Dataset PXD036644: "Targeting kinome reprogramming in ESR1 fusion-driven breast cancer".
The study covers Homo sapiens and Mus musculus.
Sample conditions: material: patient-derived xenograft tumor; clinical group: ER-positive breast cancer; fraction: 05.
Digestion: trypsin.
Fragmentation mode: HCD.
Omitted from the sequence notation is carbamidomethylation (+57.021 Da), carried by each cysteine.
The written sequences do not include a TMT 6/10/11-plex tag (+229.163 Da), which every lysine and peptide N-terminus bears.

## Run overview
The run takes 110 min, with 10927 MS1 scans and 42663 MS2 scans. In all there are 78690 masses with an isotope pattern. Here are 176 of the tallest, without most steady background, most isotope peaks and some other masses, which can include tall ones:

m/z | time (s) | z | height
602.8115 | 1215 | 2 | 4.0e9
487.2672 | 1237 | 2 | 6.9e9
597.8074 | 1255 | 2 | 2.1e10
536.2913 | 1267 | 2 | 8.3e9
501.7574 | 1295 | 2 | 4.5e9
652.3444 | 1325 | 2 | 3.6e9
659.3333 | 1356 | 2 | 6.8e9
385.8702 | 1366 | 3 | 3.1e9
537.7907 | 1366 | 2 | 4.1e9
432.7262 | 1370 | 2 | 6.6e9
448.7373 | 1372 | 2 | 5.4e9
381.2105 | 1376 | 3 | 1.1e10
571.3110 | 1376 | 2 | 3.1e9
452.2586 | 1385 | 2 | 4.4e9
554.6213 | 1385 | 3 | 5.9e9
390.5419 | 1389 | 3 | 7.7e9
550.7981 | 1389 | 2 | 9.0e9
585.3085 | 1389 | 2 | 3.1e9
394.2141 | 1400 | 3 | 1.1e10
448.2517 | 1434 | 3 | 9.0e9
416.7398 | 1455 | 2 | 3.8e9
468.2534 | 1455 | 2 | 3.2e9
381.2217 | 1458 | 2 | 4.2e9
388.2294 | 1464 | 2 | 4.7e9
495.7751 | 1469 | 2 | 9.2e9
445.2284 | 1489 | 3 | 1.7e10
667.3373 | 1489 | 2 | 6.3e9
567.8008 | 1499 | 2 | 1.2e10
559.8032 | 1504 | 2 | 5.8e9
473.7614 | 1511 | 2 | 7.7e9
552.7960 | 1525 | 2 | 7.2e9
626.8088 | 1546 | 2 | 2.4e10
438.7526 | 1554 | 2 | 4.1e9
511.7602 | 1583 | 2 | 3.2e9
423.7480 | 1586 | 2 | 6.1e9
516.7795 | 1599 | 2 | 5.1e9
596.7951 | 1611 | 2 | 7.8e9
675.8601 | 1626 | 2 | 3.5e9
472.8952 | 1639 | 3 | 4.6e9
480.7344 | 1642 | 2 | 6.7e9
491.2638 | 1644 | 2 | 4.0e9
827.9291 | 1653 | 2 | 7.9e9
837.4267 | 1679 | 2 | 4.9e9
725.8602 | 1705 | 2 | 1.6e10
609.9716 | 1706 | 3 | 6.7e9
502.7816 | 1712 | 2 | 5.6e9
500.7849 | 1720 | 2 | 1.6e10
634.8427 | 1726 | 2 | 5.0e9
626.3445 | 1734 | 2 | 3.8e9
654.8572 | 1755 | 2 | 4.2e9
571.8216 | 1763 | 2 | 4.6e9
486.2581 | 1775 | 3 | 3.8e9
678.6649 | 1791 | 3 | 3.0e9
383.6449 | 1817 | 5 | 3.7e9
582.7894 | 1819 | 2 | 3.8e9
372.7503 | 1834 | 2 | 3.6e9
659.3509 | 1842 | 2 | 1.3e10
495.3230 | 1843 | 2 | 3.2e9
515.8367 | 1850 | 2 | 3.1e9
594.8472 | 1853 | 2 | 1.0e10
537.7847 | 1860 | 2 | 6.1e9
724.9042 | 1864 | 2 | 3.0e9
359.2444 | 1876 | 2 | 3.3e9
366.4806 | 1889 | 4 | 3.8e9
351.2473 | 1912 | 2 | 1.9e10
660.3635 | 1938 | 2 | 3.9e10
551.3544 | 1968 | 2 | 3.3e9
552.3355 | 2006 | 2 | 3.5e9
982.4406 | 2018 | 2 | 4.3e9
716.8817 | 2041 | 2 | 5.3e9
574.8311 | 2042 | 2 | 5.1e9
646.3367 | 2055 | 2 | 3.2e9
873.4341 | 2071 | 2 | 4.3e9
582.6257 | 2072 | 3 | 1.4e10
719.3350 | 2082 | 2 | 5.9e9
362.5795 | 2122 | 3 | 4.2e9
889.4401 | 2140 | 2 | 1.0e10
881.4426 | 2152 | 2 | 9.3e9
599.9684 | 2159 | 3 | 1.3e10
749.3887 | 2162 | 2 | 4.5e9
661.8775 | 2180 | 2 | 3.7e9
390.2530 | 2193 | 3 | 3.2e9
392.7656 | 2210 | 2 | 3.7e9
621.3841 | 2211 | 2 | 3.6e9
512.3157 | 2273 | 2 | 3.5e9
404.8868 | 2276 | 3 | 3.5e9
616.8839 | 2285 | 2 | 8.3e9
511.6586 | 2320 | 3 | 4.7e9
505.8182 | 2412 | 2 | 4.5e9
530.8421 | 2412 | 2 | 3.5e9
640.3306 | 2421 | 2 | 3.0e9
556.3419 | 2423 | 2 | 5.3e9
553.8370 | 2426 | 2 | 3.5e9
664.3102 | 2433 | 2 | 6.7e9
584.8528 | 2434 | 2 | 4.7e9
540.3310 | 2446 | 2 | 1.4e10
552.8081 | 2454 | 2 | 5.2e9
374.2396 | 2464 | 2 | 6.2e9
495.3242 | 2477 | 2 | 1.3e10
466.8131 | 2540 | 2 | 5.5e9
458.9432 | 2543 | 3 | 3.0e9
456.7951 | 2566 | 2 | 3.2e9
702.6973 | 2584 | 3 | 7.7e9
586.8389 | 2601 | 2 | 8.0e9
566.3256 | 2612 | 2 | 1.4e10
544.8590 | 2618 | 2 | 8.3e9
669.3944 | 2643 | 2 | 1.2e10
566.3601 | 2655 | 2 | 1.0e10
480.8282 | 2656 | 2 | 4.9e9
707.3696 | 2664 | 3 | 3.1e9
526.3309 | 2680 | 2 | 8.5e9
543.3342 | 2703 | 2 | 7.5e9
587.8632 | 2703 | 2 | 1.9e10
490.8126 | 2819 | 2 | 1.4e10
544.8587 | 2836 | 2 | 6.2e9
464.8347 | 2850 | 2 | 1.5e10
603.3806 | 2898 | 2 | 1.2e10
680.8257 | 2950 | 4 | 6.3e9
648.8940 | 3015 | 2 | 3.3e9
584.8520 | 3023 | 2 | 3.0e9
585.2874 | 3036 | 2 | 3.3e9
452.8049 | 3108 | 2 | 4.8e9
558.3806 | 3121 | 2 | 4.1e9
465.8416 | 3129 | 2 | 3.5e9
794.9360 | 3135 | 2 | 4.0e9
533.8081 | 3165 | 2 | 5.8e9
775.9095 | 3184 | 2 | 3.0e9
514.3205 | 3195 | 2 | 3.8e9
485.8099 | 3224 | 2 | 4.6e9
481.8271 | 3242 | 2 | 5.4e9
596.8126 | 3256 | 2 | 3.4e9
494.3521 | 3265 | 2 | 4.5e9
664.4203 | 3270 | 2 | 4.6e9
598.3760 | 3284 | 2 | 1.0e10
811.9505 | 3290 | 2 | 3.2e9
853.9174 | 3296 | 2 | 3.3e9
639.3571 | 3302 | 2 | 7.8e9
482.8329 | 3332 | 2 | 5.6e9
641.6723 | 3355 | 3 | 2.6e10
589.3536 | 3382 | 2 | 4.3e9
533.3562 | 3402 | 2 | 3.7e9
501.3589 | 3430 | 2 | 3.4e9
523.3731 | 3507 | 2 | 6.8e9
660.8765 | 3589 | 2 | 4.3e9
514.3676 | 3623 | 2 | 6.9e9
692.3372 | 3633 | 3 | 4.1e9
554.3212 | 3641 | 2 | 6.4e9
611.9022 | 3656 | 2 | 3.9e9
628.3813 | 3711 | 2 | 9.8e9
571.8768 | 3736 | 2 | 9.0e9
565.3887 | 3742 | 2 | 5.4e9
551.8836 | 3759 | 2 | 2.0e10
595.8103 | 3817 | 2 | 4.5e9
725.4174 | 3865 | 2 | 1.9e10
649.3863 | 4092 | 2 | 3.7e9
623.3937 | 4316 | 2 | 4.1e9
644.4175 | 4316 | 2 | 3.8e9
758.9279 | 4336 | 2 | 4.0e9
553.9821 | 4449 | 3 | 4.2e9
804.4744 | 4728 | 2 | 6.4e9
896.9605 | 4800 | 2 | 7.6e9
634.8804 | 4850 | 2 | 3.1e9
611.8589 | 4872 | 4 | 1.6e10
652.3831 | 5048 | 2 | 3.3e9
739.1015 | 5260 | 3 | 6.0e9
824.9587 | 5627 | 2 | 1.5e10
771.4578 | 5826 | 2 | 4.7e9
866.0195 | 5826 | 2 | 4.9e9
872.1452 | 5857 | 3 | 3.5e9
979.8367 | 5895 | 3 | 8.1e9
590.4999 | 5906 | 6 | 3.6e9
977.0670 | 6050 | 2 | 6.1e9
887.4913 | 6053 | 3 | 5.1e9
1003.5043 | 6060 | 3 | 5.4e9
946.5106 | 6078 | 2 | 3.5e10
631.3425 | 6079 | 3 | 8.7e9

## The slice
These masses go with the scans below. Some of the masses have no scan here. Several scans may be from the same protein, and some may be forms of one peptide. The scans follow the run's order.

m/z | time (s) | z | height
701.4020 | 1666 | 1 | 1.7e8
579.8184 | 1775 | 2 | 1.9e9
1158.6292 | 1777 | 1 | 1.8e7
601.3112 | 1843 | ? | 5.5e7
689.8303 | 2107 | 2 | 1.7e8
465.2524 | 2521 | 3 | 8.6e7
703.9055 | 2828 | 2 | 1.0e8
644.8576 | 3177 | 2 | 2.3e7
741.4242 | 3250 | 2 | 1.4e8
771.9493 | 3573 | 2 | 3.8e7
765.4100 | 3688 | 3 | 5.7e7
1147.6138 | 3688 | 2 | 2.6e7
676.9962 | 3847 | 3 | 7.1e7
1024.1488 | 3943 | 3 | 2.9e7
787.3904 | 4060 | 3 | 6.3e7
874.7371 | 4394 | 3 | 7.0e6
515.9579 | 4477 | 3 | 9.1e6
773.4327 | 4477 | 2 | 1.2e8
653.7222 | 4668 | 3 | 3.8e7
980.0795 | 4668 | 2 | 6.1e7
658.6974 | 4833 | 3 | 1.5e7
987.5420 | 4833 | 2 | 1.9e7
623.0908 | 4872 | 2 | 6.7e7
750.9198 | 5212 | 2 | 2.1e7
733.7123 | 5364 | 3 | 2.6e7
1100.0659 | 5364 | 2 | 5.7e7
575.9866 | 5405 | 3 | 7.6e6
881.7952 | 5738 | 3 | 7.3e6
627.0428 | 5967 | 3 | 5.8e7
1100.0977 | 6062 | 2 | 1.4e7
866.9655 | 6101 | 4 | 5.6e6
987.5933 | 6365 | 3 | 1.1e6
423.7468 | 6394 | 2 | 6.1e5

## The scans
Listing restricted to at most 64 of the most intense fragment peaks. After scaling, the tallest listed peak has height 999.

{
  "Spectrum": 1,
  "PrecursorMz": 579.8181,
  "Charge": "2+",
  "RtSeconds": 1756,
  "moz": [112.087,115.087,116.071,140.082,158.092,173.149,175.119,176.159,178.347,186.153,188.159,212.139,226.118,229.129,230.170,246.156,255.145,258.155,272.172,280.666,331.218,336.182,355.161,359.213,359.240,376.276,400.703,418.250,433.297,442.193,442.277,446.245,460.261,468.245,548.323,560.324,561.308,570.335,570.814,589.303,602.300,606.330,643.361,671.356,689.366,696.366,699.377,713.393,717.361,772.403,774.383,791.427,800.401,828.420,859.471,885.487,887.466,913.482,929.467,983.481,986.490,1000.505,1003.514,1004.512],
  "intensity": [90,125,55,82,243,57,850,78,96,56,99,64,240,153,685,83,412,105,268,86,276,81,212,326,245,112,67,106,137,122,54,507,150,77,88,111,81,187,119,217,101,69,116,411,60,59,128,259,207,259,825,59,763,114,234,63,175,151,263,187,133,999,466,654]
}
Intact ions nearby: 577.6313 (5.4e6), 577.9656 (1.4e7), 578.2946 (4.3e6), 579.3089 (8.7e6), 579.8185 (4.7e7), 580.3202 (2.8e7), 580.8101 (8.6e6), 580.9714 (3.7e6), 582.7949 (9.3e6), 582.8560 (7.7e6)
Fragment ions: 175.12 y1, 246.16 y2, 359.24 y3, 713.39 y6, 359.21 b1, 446.25 b2, 671.36 b4, 800.40 b5, 913.48 b6, 158.09 y1-NH3, 229.13 y2-NH3, 696.37 y6-NH3, 331.22 a1, 418.25 a2, 643.36 a4, 772.40 a5, 885.49 a6, 570.81 prec-H2O^2, 355.16 internal PQE, 442.19 internal SPQE, 468.25 internal PQEI, 112.09 Imm-R-NH3, 230.17 intact tag
Peptide: ESPQEIAR (probable, 90%)
Protein: Sorbitol dehydrogenase (SORD, Q00796)
Further peaks fit a co-eluting peptide: TEEQGIPR, 2+, precursor 579.82. Ions: 272.17 y2, 442.28 y4, 460.26 b2, 570.34 y5, 589.30 b3, 699.38 y6, 717.36 b4, 774.38 b5, 828.42 y7, 887.47 b6

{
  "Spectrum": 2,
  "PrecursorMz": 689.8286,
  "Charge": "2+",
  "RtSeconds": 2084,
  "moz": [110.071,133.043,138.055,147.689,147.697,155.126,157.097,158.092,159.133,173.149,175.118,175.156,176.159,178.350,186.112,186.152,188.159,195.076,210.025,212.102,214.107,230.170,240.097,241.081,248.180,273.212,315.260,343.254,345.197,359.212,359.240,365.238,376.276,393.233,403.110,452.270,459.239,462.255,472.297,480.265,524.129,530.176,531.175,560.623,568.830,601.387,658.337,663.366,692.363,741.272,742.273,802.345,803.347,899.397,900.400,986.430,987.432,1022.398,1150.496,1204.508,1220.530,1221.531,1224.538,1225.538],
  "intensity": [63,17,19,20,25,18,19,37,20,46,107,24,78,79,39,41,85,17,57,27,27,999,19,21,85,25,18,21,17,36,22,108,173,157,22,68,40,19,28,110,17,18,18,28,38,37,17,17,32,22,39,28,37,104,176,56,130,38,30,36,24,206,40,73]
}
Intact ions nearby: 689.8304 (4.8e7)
Fragment ions: none
Peptide: none found

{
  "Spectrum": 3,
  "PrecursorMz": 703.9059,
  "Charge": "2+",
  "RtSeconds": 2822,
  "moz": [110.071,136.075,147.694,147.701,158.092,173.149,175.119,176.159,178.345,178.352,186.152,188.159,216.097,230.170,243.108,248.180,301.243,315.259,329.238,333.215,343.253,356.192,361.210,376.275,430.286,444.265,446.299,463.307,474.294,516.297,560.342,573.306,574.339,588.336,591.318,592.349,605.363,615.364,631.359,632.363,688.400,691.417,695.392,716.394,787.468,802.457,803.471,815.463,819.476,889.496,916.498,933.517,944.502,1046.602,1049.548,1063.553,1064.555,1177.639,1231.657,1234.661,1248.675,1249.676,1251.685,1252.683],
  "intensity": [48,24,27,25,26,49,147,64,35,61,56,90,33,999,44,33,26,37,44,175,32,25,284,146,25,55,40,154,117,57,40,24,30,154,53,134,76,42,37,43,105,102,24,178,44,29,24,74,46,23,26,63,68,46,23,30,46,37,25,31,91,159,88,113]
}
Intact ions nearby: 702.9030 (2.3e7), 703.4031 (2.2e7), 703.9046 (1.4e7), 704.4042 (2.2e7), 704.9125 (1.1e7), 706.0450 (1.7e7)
Fragment ions: 376.28 y1, 463.31 y2, 592.35 y3, 691.42 y4, 819.48 y5, 933.52 y6, 1046.60 y7, 361.21 b1, 474.29 b2, 588.34 b3, 716.39 b4, 815.46 b5, 944.50 b6, 574.34 y3-H2O, 802.46 y5-NH3, 916.50 y6-NH3, 333.22 a1, 446.30 a2, 560.34 a3, 688.40 a4, 787.47 a5, 695.39 prec-NH3^2, 356.19 internal LNQ, 230.17 intact tag
Peptide: MLNQVESK (confident, 99%)
Protein: Protein FAM98B (FAM98B, Q52LJ0)

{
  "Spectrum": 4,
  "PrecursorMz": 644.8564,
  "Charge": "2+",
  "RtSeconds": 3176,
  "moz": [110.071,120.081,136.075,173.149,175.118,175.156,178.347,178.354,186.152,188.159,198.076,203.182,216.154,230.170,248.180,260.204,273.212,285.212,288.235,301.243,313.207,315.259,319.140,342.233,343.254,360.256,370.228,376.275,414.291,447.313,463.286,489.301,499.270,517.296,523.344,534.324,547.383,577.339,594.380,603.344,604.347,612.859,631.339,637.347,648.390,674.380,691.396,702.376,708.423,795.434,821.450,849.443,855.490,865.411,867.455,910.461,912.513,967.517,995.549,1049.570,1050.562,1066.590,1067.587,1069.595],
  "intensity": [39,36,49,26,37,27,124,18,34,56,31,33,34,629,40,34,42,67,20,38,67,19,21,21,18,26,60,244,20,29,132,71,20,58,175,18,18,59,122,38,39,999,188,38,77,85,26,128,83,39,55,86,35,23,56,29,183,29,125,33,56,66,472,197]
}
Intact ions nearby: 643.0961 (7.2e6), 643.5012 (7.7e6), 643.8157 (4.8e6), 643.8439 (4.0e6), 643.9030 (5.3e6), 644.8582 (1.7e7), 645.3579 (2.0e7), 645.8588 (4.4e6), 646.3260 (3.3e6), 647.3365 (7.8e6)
Fragment ions: 376.28 y1, 523.34 y2, 594.38 y3, 708.42 y4, 855.49 y5, 912.51 y6, 691.40 y4-NH3, 370.23 b2-CH4SO, 517.30 b3-CH4SO, 631.34 b4-CH4SO, 702.38 b5-CH4SO, 849.44 b6-CH4SO, 612.86 prec-CH4SO^2, 120.08 Imm-F, 230.17 intact tag
Peptide: M[Oxidation]GFNAFK (confident, 99%)
Protein: Grancalcin (GCA, P28676)

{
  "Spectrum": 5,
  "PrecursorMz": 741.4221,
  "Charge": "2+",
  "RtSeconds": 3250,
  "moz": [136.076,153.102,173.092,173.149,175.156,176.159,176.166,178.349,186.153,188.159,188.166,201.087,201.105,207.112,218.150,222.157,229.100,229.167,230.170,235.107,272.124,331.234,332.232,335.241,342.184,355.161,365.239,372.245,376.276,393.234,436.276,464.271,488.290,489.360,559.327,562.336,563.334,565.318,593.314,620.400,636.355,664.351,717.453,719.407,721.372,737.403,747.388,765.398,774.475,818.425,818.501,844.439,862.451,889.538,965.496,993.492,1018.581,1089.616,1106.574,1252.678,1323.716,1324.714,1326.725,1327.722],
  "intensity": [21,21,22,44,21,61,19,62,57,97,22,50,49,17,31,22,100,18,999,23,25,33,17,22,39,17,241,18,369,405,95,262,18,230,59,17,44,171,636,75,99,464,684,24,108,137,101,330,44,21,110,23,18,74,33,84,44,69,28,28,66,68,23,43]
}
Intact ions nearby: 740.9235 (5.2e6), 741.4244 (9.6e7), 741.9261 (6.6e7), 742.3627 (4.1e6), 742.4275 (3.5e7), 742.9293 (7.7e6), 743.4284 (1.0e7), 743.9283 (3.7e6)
Fragment ions: 376.28 y1, 489.36 y2, 620.40 y3, 717.45 y4, 818.50 y5, 889.54 y6, 1018.58 y7, 1089.62 y8, 393.23 b1, 464.27 b2, 593.31 b3, 664.35 b4, 765.40 b5, 862.45 b6, 993.49 b7, 1106.57 b8, 747.39 b5-H2O, 844.44 b6-H2O, 365.24 a1, 436.28 a2, 565.32 a3, 636.36 a4, 737.40 a5, 965.50 a7, 173.09 internal AT, 201.09 internal AE, 201.11 internal PM-CO, 229.10 internal PM, 272.12 internal AEA, 342.18 internal PML, 136.08 Imm-Y, 230.17 intact tag
Peptide: YAEATPMLK (confident, 99%)
Protein: CYFIP-related Rac1 interactor B (CYRIB, Q9NUQ9) (or a close relative)

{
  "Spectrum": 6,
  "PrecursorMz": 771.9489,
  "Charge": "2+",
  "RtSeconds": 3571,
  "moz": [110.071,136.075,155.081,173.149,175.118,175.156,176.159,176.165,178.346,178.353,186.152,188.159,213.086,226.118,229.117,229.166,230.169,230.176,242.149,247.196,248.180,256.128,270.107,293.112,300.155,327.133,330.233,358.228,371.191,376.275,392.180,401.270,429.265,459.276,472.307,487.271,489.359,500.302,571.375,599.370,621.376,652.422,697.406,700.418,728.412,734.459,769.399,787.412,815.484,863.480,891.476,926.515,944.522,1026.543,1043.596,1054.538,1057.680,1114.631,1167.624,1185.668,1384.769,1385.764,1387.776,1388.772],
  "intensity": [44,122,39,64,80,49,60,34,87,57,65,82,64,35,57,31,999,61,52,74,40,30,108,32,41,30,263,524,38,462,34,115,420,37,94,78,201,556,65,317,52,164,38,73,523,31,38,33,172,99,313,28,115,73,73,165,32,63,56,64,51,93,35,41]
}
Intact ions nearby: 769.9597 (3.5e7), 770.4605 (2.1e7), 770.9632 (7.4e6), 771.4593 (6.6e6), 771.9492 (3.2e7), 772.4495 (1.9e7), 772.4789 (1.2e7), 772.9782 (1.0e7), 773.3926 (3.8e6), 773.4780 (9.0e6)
Fragment ions: 376.28 y1, 489.36 y2, 652.42 y3, 815.48 y4, 944.52 y5, 1043.60 y6, 1114.63 y7, 1185.67 y8, 358.23 b1, 429.27 b2, 500.30 b3, 599.37 b4, 728.41 b5, 891.48 b6, 1054.54 b7, 1167.62 b8, 926.52 y5-H2O, 330.23 a1, 401.27 a2, 472.31 a3, 571.38 a4, 700.42 a5, 863.48 a6, 1026.54 a7, 229.12 internal VE, 242.15 internal AAV, 293.11 internal EY, 300.16 internal AVE, 327.13 internal YY, 371.19 internal AAVE, 392.18 internal VEY, 136.08 Imm-Y, 230.17 intact tag
Peptide: QAAVEYYIK (confident, 99%)
Protein: Transmembrane protein 201 (TMEM201, Q5SNT2)

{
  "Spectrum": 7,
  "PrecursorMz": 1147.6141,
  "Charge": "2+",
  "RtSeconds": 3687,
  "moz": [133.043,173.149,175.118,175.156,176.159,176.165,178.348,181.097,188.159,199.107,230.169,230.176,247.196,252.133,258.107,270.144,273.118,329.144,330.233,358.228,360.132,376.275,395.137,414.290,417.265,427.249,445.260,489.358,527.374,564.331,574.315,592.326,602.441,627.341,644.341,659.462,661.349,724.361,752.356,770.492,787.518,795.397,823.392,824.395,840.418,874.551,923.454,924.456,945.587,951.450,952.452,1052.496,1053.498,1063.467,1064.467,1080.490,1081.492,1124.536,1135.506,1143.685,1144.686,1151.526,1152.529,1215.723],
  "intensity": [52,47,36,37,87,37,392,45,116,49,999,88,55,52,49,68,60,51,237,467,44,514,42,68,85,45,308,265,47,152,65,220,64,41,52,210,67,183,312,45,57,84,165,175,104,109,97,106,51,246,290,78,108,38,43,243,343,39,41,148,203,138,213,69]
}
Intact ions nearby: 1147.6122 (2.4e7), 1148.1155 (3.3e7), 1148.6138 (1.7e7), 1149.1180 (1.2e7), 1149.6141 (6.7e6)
Fragment ions: 376.28 y1, 489.36 y2, 602.44 y3, 659.46 y4, 787.52 y5, 874.55 y6, 945.59 y7, 1143.69 y9, 358.23 b1, 445.26 b2, 592.33 b3, 752.36 b4, 823.39 b5, 951.45 b6, 1080.49 b7, 1151.53 b8, 770.49 y5-NH3, 427.25 b2-H2O, 574.32 b3-H2O, 1063.47 b7-NH3, 330.23 a1, 417.27 a2, 564.33 a3, 724.36 a4, 795.40 a5, 923.45 a6, 1052.50 a7, 181.10 internal PT-H2O, 199.11 internal PT, 252.13 internal APT-H2O, 258.11 internal QE, 270.14 internal APT, 273.12 internal SQG, 329.14 internal AQE, 360.13 internal CAQ, 395.14 internal SFC, 133.04 Imm-C(cam), 230.17 intact tag, 824.40 b5+i, 924.46 a6+i, 952.45 b6+i, 1064.47 b7-NH3+i, 1144.69 y9+i
Peptide: QSFCAQEAPTASQGLLK (confident, 99%)
Protein: TBC1 domain family member 9B (TBC1D9B, Q66K14)

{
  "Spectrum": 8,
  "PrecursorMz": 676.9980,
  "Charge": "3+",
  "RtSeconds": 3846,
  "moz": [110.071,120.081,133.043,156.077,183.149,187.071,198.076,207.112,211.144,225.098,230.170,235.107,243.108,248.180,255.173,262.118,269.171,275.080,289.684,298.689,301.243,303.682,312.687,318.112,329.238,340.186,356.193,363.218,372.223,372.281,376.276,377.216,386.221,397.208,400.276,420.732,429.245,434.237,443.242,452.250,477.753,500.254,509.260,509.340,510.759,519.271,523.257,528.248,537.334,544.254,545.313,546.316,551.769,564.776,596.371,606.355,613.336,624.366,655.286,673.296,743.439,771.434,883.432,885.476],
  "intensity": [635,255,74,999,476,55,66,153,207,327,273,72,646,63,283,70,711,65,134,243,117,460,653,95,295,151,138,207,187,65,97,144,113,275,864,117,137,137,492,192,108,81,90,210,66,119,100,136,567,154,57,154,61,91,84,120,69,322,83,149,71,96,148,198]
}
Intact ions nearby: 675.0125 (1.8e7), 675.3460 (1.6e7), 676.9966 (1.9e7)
Fragment ions: 156.08 y1, 243.11 y2, 356.19 y3, 544.25 y5, 673.30 y6, 883.43 y8, 329.24 b1, 400.28 b2, 537.33 b3, 269.17 b3^2, 624.37 b4, 312.69 b4^2, 771.43 b5, 386.22 b5^2, 885.48 b6, 443.24 b6^2, 523.26 b7^2, 225.10 y2-H2O, 655.29 y6-H2O, 606.36 b4-H2O, 303.68 b4-H2O^2, 377.22 b5-H2O^2, 434.24 b6-H2O^2, 564.78 b8-H2O^2, 301.24 a1, 372.28 a2, 509.34 a3, 596.37 a4, 743.44 a5, 183.15 internal PI-CO, 187.07 internal EG, 207.11 internal SF-CO, 211.14 internal PI, 235.11 internal SF, 262.12 internal FN, 275.08 internal NC, 318.11 internal EGM, 340.19 internal PIE, 397.21 internal PIEG, 528.25 internal PIEGM, 110.07 Imm-H, 120.08 Imm-F, 133.04 Imm-C(cam), 230.17 intact tag
Peptide: VAHSFNCTPIEGMLSH (confident, 99%)
Protein: Proliferation-associated protein 2G4 (PA2G4, Q9UQ80)

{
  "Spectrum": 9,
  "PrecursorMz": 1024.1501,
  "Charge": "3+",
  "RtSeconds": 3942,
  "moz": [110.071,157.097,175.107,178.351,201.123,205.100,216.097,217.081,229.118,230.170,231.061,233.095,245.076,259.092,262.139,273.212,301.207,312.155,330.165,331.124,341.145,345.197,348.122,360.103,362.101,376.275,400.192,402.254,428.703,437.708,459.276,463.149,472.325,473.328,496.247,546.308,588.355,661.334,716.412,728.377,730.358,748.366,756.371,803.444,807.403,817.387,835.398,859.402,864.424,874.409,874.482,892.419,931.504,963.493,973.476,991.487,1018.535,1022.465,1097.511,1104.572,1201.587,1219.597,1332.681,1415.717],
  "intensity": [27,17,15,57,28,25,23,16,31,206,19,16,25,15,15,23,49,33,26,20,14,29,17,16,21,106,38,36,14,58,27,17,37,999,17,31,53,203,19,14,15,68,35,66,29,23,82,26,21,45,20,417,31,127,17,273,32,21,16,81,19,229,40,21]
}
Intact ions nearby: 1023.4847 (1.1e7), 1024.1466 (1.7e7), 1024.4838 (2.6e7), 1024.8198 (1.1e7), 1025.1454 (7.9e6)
Fragment ions: 376.28 y1, 473.33 y2, 588.36 y3, 716.41 y4, 803.44 y5, 874.48 y6, 931.50 y7, 1018.54 y8, 301.21 b1, 402.25 b2, 459.28 b3, 546.31 b4, 661.33 b5, 748.37 b6, 835.40 b7, 892.42 b8, 991.49 b9, 1104.57 b10, 1219.60 b11, 1332.68 b12, 730.36 b6-H2O, 817.39 b7-H2O, 874.41 b8-H2O, 973.48 b9-H2O, 1201.59 b11-H2O, 1415.72 b13-H2O, 273.21 a1, 807.40 a7, 864.42 a8, 963.49 a9, 157.10 internal GV, 201.12 internal ID-CO, 205.10 internal TM-CO, 216.10 internal SQ, 217.08 internal ES, 229.12 internal ID, 231.06 internal DD, 233.10 internal TM, 245.08 internal DE, 259.09 internal EE, 312.16 internal DLT-H2O, 330.17 internal DLT, 331.12 internal SQD, 341.15 internal QDP, 348.12 internal TMD, 360.10 internal DDE, 362.10 internal MDD, 463.15 internal TMDD, 230.17 intact tag
Peptide: ATGSDSSGVIDLTMDDEESGASQDPK (confident, 99%)
Protein: Activating transcription factor 7-interacting protein 1 (ATF7IP, Q6VMQ6)

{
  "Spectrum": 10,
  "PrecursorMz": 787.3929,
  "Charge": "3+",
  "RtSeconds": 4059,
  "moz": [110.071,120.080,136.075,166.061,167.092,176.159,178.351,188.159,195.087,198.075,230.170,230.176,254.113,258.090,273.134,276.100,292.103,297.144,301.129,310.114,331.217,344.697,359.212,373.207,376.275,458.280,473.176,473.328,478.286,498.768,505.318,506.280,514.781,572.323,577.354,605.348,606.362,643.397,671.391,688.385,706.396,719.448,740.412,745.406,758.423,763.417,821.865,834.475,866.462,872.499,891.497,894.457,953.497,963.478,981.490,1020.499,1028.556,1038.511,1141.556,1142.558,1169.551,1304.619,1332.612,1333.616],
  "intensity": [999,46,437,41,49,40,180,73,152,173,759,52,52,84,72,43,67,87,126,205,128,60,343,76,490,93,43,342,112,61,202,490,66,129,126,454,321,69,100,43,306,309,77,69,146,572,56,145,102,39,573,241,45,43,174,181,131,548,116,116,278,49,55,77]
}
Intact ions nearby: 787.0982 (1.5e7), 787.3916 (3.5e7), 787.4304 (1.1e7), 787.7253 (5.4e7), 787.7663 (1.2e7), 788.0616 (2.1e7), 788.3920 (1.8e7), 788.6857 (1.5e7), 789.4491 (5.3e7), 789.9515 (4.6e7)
Fragment ions: 376.28 y1, 505.32 y2, 606.36 y3, 719.45 y4, 834.48 y5, 891.50 y6, 1028.56 y7, 514.78 y7^2, 359.21 b1, 506.28 b2, 605.35 b3, 706.40 b4, 763.42 b5, 894.46 b6, 981.49 b7, 1038.51 b8, 1169.55 b9, 1332.61 b10, 688.39 b4-H2O, 745.41 b5-H2O, 963.48 b7-H2O, 1020.50 b8-H2O, 331.22 a1, 478.29 a2, 577.35 a3, 866.46 a6, 953.50 a7, 1141.56 a9, 1304.62 a10, 167.09 internal HG-CO, 195.09 internal HG, 258.09 internal GMS-H2O, 273.13 internal YH-CO, 276.10 internal GMS, 301.13 internal YH, 310.11 internal HGD, 473.18 internal YHGD, 110.07 Imm-H, 120.08 Imm-F, 136.08 Imm-Y, 230.17 intact tag, 1142.56 a9+i, 1333.62 b10+i
Peptide: EFVTGMSGMYHGDLTEK (confident, 99%)
Protein: TBC1 domain family member 9B (TBC1D9B, Q66K14)

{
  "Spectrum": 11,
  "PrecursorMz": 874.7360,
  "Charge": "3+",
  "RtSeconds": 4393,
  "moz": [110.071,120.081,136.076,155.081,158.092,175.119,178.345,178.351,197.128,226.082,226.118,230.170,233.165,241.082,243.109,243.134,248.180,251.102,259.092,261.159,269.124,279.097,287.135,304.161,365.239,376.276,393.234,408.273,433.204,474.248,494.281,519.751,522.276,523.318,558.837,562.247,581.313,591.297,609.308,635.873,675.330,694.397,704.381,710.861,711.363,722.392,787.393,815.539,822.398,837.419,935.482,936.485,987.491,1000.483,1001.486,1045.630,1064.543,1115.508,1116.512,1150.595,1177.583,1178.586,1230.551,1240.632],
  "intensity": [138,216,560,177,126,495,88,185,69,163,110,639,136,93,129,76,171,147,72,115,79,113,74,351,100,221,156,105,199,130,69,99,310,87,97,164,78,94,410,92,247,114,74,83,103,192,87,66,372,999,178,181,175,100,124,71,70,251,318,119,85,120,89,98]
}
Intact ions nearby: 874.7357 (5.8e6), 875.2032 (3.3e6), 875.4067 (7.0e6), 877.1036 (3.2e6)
Fragment ions: 175.12 y1, 304.16 y2, 433.20 y3, 562.25 y4, 675.33 y5, 822.40 y6, 935.48 y7, 1177.58 y9, 393.23 b1, 522.28 b2, 609.31 b3, 722.39 b4, 837.42 b5, 1000.48 b6, 1115.51 b7, 158.09 y1-NH3, 287.14 y2-NH3, 591.30 b3-H2O, 704.38 b4-H2O, 365.24 a1, 494.28 a2, 581.31 a3, 694.40 a4, 233.17 internal LF-CO, 241.08 internal EE-H2O, 243.11 internal NQ, 243.13 internal LE, 251.10 internal DY-CO, 259.09 internal EE, 261.16 internal LF, 279.10 internal DY, 120.08 Imm-F, 136.08 Imm-Y, 230.17 intact tag, 936.49 y7+i, 1001.49 b6+i, 1116.51 b7+i, 1178.59 y9+i
Peptide: YESLDYDNSENQLFLEEER (confident, 99%)
Protein: H(+)/Cl(-) exchange transporter 7 (CLCN7, P51798)

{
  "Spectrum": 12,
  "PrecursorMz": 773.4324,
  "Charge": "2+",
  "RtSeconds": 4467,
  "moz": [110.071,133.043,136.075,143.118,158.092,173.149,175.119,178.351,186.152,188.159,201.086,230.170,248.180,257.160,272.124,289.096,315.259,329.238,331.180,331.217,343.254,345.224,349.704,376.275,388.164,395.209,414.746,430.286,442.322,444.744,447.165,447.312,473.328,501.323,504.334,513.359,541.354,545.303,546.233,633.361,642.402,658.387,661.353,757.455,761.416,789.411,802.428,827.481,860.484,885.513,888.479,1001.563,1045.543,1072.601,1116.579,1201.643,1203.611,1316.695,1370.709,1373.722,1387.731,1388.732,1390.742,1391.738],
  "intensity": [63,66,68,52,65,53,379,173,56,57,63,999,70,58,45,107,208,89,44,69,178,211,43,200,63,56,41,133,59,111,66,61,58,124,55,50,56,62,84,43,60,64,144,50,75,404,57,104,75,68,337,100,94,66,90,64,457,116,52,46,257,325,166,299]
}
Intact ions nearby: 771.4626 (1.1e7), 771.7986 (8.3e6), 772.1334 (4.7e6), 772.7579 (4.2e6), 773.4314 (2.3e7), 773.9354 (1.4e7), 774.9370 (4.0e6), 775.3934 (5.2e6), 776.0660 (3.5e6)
Fragment ions: 175.12 y1, 345.22 y3, 545.30 y5, 658.39 y6, 757.46 y7, 885.51 y8, 1045.54 y9, 1116.58 y10, 1203.61 y11, 343.25 b1, 430.29 b2, 501.32 b3, 661.35 b4, 789.41 b5, 888.48 b6, 1001.56 b7, 1072.60 b8, 1201.64 b9, 158.09 y1-NH3, 257.16 y2-NH3, 315.26 a1, 473.33 a3, 633.36 a4, 761.42 a5, 860.48 a6, 201.09 internal AE, 272.12 internal AEA, 289.10 internal CQ, 388.16 internal CQV, 447.17 internal SACQ, 133.04 Imm-C(cam), 230.17 intact tag
Peptide: ISACQVIAEAVR (confident, 99%)
Protein: T-complex protein 1 subunit eta (CCT7, Q99832)

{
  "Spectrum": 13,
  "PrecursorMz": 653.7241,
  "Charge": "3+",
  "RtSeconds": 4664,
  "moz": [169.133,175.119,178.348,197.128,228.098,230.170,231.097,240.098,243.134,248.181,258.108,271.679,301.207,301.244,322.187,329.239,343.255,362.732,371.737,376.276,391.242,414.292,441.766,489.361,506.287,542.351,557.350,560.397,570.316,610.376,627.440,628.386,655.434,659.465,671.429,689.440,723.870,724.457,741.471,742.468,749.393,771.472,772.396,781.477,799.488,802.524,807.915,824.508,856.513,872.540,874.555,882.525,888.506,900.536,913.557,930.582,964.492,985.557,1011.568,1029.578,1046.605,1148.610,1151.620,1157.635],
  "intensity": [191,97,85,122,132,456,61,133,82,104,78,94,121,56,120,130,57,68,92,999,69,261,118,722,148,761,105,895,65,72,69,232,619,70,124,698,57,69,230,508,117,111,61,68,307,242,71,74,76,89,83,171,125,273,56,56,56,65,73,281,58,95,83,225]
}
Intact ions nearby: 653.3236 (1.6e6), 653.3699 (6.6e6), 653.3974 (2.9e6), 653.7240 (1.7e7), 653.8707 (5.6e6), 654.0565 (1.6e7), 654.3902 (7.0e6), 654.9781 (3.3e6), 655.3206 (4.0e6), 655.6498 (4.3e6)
Fragment ions: 376.28 y1, 489.36 y2, 560.40 y3, 689.44 y4, 802.52 y5, 930.58 y6, 301.21 b1, 414.29 b2, 542.35 b3, 655.43 b4, 742.47 b5, 799.49 b6, 900.54 b7, 1029.58 b8, 1157.64 b9, 671.43 y4-H2O, 913.56 y6-NH3, 724.46 b5-H2O, 781.48 b6-H2O, 882.53 b7-H2O, 1011.57 b8-H2O, 627.44 a4, 872.54 a7, 231.10 internal TE, 240.10 internal EQ-H2O, 243.13 internal LE, 258.11 internal EQ, 230.17 intact tag
Peptide: AIQLSGTEQLEALK (confident, 99%)
Protein: COP9 signalosome complex subunit 4 (Cops4, O88544, Mus musculus)

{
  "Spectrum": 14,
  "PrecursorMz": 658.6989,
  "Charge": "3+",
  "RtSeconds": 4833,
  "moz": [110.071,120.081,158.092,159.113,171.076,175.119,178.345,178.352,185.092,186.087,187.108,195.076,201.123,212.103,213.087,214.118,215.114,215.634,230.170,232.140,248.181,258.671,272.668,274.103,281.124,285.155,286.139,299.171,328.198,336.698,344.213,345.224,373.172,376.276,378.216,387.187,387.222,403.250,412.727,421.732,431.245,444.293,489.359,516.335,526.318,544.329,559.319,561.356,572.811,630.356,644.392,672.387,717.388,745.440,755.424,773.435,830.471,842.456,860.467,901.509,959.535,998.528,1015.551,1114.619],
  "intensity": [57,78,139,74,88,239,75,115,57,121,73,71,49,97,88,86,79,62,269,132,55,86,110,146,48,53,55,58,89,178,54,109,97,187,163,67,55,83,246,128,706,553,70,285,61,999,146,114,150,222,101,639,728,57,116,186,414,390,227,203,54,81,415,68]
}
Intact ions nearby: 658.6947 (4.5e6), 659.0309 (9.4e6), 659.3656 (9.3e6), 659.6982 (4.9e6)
Fragment ions: 175.12 y1, 232.14 y2, 345.22 y3, 444.29 y4, 559.32 y5, 630.36 y6, 717.39 y7, 830.47 y8, 901.51 y9, 1015.55 y10, 1114.62 y11, 344.21 b2, 431.25 b3, 544.33 b4, 672.39 b5, 773.44 b6, 860.47 b7, 959.54 b8, 158.09 y1-NH3, 215.11 y2-NH3, 328.20 y3-NH3, 998.53 y10-NH3, 526.32 b4-H2O, 755.42 b6-H2O, 842.46 b7-H2O, 403.25 a3, 516.34 a4, 644.39 a5, 745.44 a6, 159.11 internal SV-CO, 186.09 internal NA, 187.11 internal SV, 201.12 internal SI, 214.12 internal VN, 274.10 internal SAD, 285.16 internal VNA, 286.14 internal ADV, 299.17 internal NAL, 373.17 internal SADV, 387.19 internal LSAD, 230.17 intact tag
Peptide: GGSIQTSVNALSADVLGR (confident, 99%)
Protein: T-complex protein 1 subunit eta (CCT7, Q99832)

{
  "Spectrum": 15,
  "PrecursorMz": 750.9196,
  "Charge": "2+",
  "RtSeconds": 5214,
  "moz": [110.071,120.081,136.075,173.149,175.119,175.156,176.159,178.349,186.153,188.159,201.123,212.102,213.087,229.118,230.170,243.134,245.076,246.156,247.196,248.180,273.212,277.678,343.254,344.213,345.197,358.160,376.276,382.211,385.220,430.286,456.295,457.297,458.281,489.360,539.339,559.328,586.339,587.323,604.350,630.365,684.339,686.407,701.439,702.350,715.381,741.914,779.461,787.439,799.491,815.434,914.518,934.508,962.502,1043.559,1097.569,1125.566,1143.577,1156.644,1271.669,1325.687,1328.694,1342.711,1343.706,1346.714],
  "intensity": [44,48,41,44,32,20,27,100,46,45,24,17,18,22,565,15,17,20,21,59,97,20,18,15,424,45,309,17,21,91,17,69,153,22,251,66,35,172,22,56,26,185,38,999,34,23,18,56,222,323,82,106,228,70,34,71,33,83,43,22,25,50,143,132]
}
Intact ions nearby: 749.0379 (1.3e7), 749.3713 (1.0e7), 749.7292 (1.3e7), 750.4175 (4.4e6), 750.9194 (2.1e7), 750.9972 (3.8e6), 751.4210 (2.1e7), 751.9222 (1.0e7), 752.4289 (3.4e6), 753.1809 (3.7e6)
Fragment ions: 376.28 y1, 539.34 y2, 686.41 y3, 799.49 y4, 914.52 y5, 1043.56 y6, 1156.64 y7, 345.20 b1, 458.28 b2, 587.32 b3, 702.35 b4, 815.43 b5, 962.50 b6, 1125.57 b7, 684.34 b4-H2O, 430.29 a2, 559.33 a3, 787.44 a5, 934.51 a6, 1097.57 a7, 741.91 prec-H2O^2, 201.12 internal DL-CO, 229.12 internal DL, 243.13 internal LE, 245.08 internal ED, 358.16 internal LED, 120.08 Imm-F, 136.08 Imm-Y, 230.17 intact tag
Peptide: DLEDLFYK (confident, 99%)
Protein: Serine/arginine-rich splicing factor 9 (SRSF9, Q13242)

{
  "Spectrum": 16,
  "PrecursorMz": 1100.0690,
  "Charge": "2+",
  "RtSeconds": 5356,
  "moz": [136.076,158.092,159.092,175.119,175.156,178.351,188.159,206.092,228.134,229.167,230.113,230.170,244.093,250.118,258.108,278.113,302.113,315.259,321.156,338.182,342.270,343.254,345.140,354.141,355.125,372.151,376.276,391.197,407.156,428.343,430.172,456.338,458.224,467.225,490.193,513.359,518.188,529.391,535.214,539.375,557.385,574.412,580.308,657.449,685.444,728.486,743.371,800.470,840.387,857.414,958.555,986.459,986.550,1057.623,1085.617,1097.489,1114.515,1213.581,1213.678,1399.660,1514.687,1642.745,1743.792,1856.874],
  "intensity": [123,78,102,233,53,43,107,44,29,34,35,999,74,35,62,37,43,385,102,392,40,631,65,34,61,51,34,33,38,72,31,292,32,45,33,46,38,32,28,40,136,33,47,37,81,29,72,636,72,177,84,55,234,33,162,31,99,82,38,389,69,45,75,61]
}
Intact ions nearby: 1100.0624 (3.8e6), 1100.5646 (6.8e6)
Fragment ions: 175.12 y1, 338.18 y2, 467.23 y3, 580.31 y4, 743.37 y5, 857.41 y6, 986.46 y7, 1114.52 y8, 1213.58 y9, 1399.66 y10, 1514.69 y11, 1642.75 y12, 1743.79 y13, 1856.87 y14, 343.25 b1, 456.34 b2, 557.39 b3, 685.44 b4, 800.47 b5, 986.55 b6, 1085.62 b7, 1213.68 b8, 158.09 y1-NH3, 321.16 y2-NH3, 840.39 y6-NH3, 1097.49 y8-NH3, 539.38 b3-H2O, 315.26 a1, 428.34 a2, 529.39 a3, 657.45 a4, 958.56 a6, 1057.62 a7, 228.13 internal VQ, 230.11 internal TQ, 244.09 internal QD, 250.12 internal NY-CO, 258.11 internal QE, 278.11 internal NY, 302.11 internal DW, 345.14 internal TQD, 354.14 internal QEN-H2O, 372.15 internal QEN, 391.20 internal NYL, 407.16 internal ENY, 430.17 internal QDW, 458.22 internal LTQD, 535.21 internal QENY, 136.08 Imm-Y, 159.09 Imm-W, 230.17 intact tag
Peptide: LLTQDWVQENYLEYR (confident, 99%)
Protein: Melanoma-associated antigen 4 (MAGEA4, P43358) (or a close relative)

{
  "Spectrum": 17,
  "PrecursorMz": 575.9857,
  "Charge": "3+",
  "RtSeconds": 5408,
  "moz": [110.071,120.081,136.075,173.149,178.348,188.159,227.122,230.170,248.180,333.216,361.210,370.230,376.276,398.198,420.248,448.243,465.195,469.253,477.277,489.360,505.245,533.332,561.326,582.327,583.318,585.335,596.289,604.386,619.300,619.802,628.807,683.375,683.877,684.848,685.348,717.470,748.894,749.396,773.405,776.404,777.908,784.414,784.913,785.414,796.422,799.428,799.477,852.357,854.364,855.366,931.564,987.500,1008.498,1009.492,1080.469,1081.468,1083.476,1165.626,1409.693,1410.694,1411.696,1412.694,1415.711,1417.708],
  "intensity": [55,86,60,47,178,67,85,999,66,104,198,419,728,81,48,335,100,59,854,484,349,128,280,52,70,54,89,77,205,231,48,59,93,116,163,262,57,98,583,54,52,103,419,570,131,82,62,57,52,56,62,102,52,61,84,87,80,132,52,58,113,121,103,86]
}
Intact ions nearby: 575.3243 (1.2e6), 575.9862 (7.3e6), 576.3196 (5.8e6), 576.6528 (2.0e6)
Fragment ions: 376.28 y1, 489.36 y2, 604.39 y3, 717.47 y4, 683.38 y10^2, 361.21 b1, 448.24 b2, 1009.49 b7, 333.22 a1, 420.25 a2, 120.08 Imm-F, 230.17 intact tag, 683.88 y10^2+i
Peptide: MSTSFPELDLK (probable, 85%)
Protein: CX3C chemokine receptor 1 (Cx3cr1, Q8BR50, Mus musculus)

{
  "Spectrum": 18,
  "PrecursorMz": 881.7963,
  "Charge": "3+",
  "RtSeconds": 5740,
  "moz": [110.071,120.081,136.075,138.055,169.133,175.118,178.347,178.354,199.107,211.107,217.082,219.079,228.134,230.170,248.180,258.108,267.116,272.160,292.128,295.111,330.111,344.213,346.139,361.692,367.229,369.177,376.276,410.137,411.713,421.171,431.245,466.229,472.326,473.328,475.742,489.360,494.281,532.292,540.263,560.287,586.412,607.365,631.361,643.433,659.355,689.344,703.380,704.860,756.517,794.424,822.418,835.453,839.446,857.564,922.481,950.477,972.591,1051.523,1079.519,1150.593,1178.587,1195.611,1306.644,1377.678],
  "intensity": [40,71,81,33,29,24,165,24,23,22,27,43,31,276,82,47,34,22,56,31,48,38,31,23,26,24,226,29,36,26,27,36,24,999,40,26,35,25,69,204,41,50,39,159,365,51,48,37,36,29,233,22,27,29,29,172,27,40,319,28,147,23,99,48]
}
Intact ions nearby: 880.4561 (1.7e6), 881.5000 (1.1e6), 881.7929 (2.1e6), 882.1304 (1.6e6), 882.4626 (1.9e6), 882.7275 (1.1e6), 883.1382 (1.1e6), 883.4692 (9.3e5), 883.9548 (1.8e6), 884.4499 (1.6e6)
Fragment ions: 376.28 y1, 473.33 y2, 586.41 y3, 643.43 y4, 756.52 y5, 857.56 y6, 972.59 y7, 1150.59 y18^2, 344.21 b1, 431.25 b2, 560.29 b3, 659.36 b4, 822.42 b5, 950.48 b6, 1079.52 b7, 1178.59 b8, 1306.64 b9, 1377.68 b10, 532.29 a3, 631.36 a4, 794.42 a5, 922.48 a6, 1051.52 a7, 217.08 internal SE, 219.08 internal AM[Oxidation], 228.13 internal VQ, 258.11 internal QE, 267.12 internal M[Oxidation]F-CO, 272.16 internal TLG, 292.13 internal YQ, 295.11 internal M[Oxidation]F, 410.14 internal M[Oxidation]FD, 421.17 internal YQE, 120.08 Imm-F, 136.08 Imm-Y, 230.17 intact tag
Peptide: NSEVYQEVQAM[Oxidation]FDTLGIPK (confident, 99%)
Protein: Protein FAM98B (FAM98B, Q52LJ0)

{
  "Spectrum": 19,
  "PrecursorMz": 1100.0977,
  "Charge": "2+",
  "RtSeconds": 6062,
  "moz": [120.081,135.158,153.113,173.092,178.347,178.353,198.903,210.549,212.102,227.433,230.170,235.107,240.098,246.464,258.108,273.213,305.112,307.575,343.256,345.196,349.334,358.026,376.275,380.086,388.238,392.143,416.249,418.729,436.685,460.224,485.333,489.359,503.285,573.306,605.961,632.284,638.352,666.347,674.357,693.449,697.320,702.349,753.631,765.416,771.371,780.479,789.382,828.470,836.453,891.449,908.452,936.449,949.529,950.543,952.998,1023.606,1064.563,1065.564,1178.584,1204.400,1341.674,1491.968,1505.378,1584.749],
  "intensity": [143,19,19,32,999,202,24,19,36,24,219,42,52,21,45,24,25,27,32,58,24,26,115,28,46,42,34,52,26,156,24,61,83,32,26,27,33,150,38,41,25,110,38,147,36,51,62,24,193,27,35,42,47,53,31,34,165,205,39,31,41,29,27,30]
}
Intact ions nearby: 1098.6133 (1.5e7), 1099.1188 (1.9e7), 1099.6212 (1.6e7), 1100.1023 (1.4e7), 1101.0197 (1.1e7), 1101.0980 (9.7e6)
Fragment ions: 376.28 y1, 489.36 y2, 693.45 y4, 780.48 y5, 345.20 b1, 460.22 b2, 573.31 b3, 702.35 b4, 789.38 b5, 936.45 b6, 771.37 b5-H2O, 674.36 a4, 908.45 a6, 120.08 Imm-F, 230.17 intact tag
Peptide: DDLESFQLEISGFLK (confident, 99%)
Protein: Protein FAM98B (FAM98B, Q52LJ0)

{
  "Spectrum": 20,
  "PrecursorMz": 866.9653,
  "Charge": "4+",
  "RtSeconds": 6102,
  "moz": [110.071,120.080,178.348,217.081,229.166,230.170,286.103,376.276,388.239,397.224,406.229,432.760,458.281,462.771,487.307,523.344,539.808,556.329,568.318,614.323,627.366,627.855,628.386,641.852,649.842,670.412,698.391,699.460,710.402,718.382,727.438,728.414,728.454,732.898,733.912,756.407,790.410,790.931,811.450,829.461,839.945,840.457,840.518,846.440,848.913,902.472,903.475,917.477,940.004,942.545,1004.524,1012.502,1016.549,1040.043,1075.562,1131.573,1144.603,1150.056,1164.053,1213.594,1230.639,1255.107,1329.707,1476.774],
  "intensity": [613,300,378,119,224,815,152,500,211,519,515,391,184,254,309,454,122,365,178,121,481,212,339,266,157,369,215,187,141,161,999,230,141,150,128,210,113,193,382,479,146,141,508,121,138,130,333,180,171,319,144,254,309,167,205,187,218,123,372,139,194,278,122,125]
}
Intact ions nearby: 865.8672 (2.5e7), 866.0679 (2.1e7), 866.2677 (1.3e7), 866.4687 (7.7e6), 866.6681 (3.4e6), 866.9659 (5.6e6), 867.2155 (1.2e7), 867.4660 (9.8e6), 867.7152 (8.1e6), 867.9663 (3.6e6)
Fragment ions: 718.38 y7, 846.44 y8, 917.48 y9, 1016.55 y10, 1131.57 y11, 1230.64 y12, 1329.71 y13, 1476.77 y14, 458.28 b2, 628.39 b4, 432.76 b6^2, 539.81 b8^2, 568.32 b9^2, 641.85 b10^2, 698.39 b11^2, 733.91 b12^2, 790.93 b13^2, 110.07 Imm-H, 120.08 Imm-F, 230.17 intact tag
Peptide: IDLGVHVDGFIANVAHTFVVDVAQGTQVTGR (confident, 99%)
Protein: Proliferation-associated protein 2G4 (PA2G4, Q9UQ80)

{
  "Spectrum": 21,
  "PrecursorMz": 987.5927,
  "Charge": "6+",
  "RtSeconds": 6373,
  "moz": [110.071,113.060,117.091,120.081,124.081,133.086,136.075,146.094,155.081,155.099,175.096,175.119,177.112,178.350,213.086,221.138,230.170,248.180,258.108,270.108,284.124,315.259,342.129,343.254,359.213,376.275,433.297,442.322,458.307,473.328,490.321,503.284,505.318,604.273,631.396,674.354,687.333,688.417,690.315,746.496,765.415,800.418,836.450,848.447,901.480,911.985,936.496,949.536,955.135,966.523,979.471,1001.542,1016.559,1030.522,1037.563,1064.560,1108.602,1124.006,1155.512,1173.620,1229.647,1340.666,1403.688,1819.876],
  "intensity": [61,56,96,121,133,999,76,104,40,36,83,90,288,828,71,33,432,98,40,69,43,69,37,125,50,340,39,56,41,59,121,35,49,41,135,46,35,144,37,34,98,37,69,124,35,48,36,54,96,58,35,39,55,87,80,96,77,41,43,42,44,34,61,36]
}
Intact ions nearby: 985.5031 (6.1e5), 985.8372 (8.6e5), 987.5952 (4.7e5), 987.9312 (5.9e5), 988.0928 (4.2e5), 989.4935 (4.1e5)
Fragment ions: none
Peptide: no reliable match

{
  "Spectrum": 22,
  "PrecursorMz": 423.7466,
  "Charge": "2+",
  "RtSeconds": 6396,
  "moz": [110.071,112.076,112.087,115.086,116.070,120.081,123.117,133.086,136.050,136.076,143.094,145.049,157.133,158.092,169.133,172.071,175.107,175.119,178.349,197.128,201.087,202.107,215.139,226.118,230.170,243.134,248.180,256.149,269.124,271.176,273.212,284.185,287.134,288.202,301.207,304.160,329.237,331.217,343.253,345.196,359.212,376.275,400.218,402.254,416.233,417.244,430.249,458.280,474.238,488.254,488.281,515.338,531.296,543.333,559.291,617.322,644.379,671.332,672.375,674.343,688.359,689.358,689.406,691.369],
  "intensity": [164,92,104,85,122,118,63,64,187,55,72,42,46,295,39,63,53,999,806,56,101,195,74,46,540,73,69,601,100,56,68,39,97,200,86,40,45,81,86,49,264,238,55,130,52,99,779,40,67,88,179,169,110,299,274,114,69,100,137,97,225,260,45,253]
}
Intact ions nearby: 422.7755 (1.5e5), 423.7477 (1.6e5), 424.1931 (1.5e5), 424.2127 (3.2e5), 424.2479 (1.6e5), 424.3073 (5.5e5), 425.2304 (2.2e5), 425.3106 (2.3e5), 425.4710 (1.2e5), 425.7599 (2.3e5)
Fragment ions: none
Peptide: unidentified

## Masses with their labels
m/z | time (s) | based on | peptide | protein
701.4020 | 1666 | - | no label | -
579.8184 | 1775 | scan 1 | ESPQEIAR | SORD
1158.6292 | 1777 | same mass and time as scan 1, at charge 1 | ESPQEIAR | SORD
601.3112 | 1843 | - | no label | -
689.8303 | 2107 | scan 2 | no label | -
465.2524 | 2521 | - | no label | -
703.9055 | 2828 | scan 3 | MLNQVESK | FAM98B
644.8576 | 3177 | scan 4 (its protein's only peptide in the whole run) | M[Oxidation]GFNAFK | GCA (rests on one peptide)
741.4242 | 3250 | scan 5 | YAEATPMLK | CYRIB (or a close relative)
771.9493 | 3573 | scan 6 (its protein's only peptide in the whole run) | QAAVEYYIK | TMEM201 (rests on one peptide)
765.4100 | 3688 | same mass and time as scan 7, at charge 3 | QSFCAQEAPTASQGLLK | TBC1D9B
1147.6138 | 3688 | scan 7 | QSFCAQEAPTASQGLLK | TBC1D9B
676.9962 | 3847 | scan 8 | VAHSFNCTPIEGMLSH | PA2G4
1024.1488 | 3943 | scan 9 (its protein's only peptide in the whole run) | ATGSDSSGVIDLTMDDEESGASQDPK | ATF7IP (rests on one peptide)
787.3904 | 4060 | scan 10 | EFVTGMSGMYHGDLTEK | TBC1D9B
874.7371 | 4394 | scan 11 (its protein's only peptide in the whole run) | YESLDYDNSENQLFLEEER | CLCN7 (rests on one peptide)
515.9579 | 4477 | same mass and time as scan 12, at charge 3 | ISACQVIAEAVR | CCT7
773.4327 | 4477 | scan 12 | ISACQVIAEAVR | CCT7
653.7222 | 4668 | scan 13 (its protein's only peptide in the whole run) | AIQLSGTEQLEALK | Cops4 (rests on one peptide)
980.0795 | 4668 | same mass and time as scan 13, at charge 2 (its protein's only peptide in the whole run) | AIQLSGTEQLEALK | Cops4 (rests on one peptide)
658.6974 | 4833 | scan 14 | GGSIQTSVNALSADVLGR | CCT7
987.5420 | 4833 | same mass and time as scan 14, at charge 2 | GGSIQTSVNALSADVLGR | CCT7
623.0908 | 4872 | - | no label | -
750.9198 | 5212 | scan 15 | DLEDLFYK | SRSF9
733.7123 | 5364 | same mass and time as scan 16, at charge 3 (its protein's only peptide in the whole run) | LLTQDWVQENYLEYR | MAGEA4 (or a close relative) (rests on one peptide)
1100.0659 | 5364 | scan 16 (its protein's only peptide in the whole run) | LLTQDWVQENYLEYR | MAGEA4 (or a close relative) (rests on one peptide)
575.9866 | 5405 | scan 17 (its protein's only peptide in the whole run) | MSTSFPELDLK | Cx3cr1 (rests on one peptide)
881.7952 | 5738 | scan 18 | NSEVYQEVQAM[Oxidation]FDTLGIPK | FAM98B
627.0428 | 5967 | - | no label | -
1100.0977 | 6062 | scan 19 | DDLESFQLEISGFLK | FAM98B
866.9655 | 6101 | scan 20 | IDLGVHVDGFIANVAHTFVVDVAQGTQVTGR | PA2G4
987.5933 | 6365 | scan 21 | no label | -
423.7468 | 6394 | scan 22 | no label | -

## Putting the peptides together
- Scans 3, 18 and 19: 3 peptides of Protein FAM98B (FAM98B, Q52LJ0). These scans cover residues 75-89, 143-161 and 170-177 of its 433 residues.
- Scans 7 and 10: 2 peptides of TBC1 domain family member 9B (TBC1D9B, Q66K14). These scans cover residues 441-457 and 903-919 of its 1250 residues.
- Scans 8 and 20: 2 peptides of Proliferation-associated protein 2G4 (PA2G4, Q9UQ80). These scans cover residues 108-138 and 173-188 of its 394 residues.
- Scans 12 and 14: 2 peptides of T-complex protein 1 subunit eta (CCT7, Q99832). These scans cover residues 26-37 and 327-344 of its 543 residues.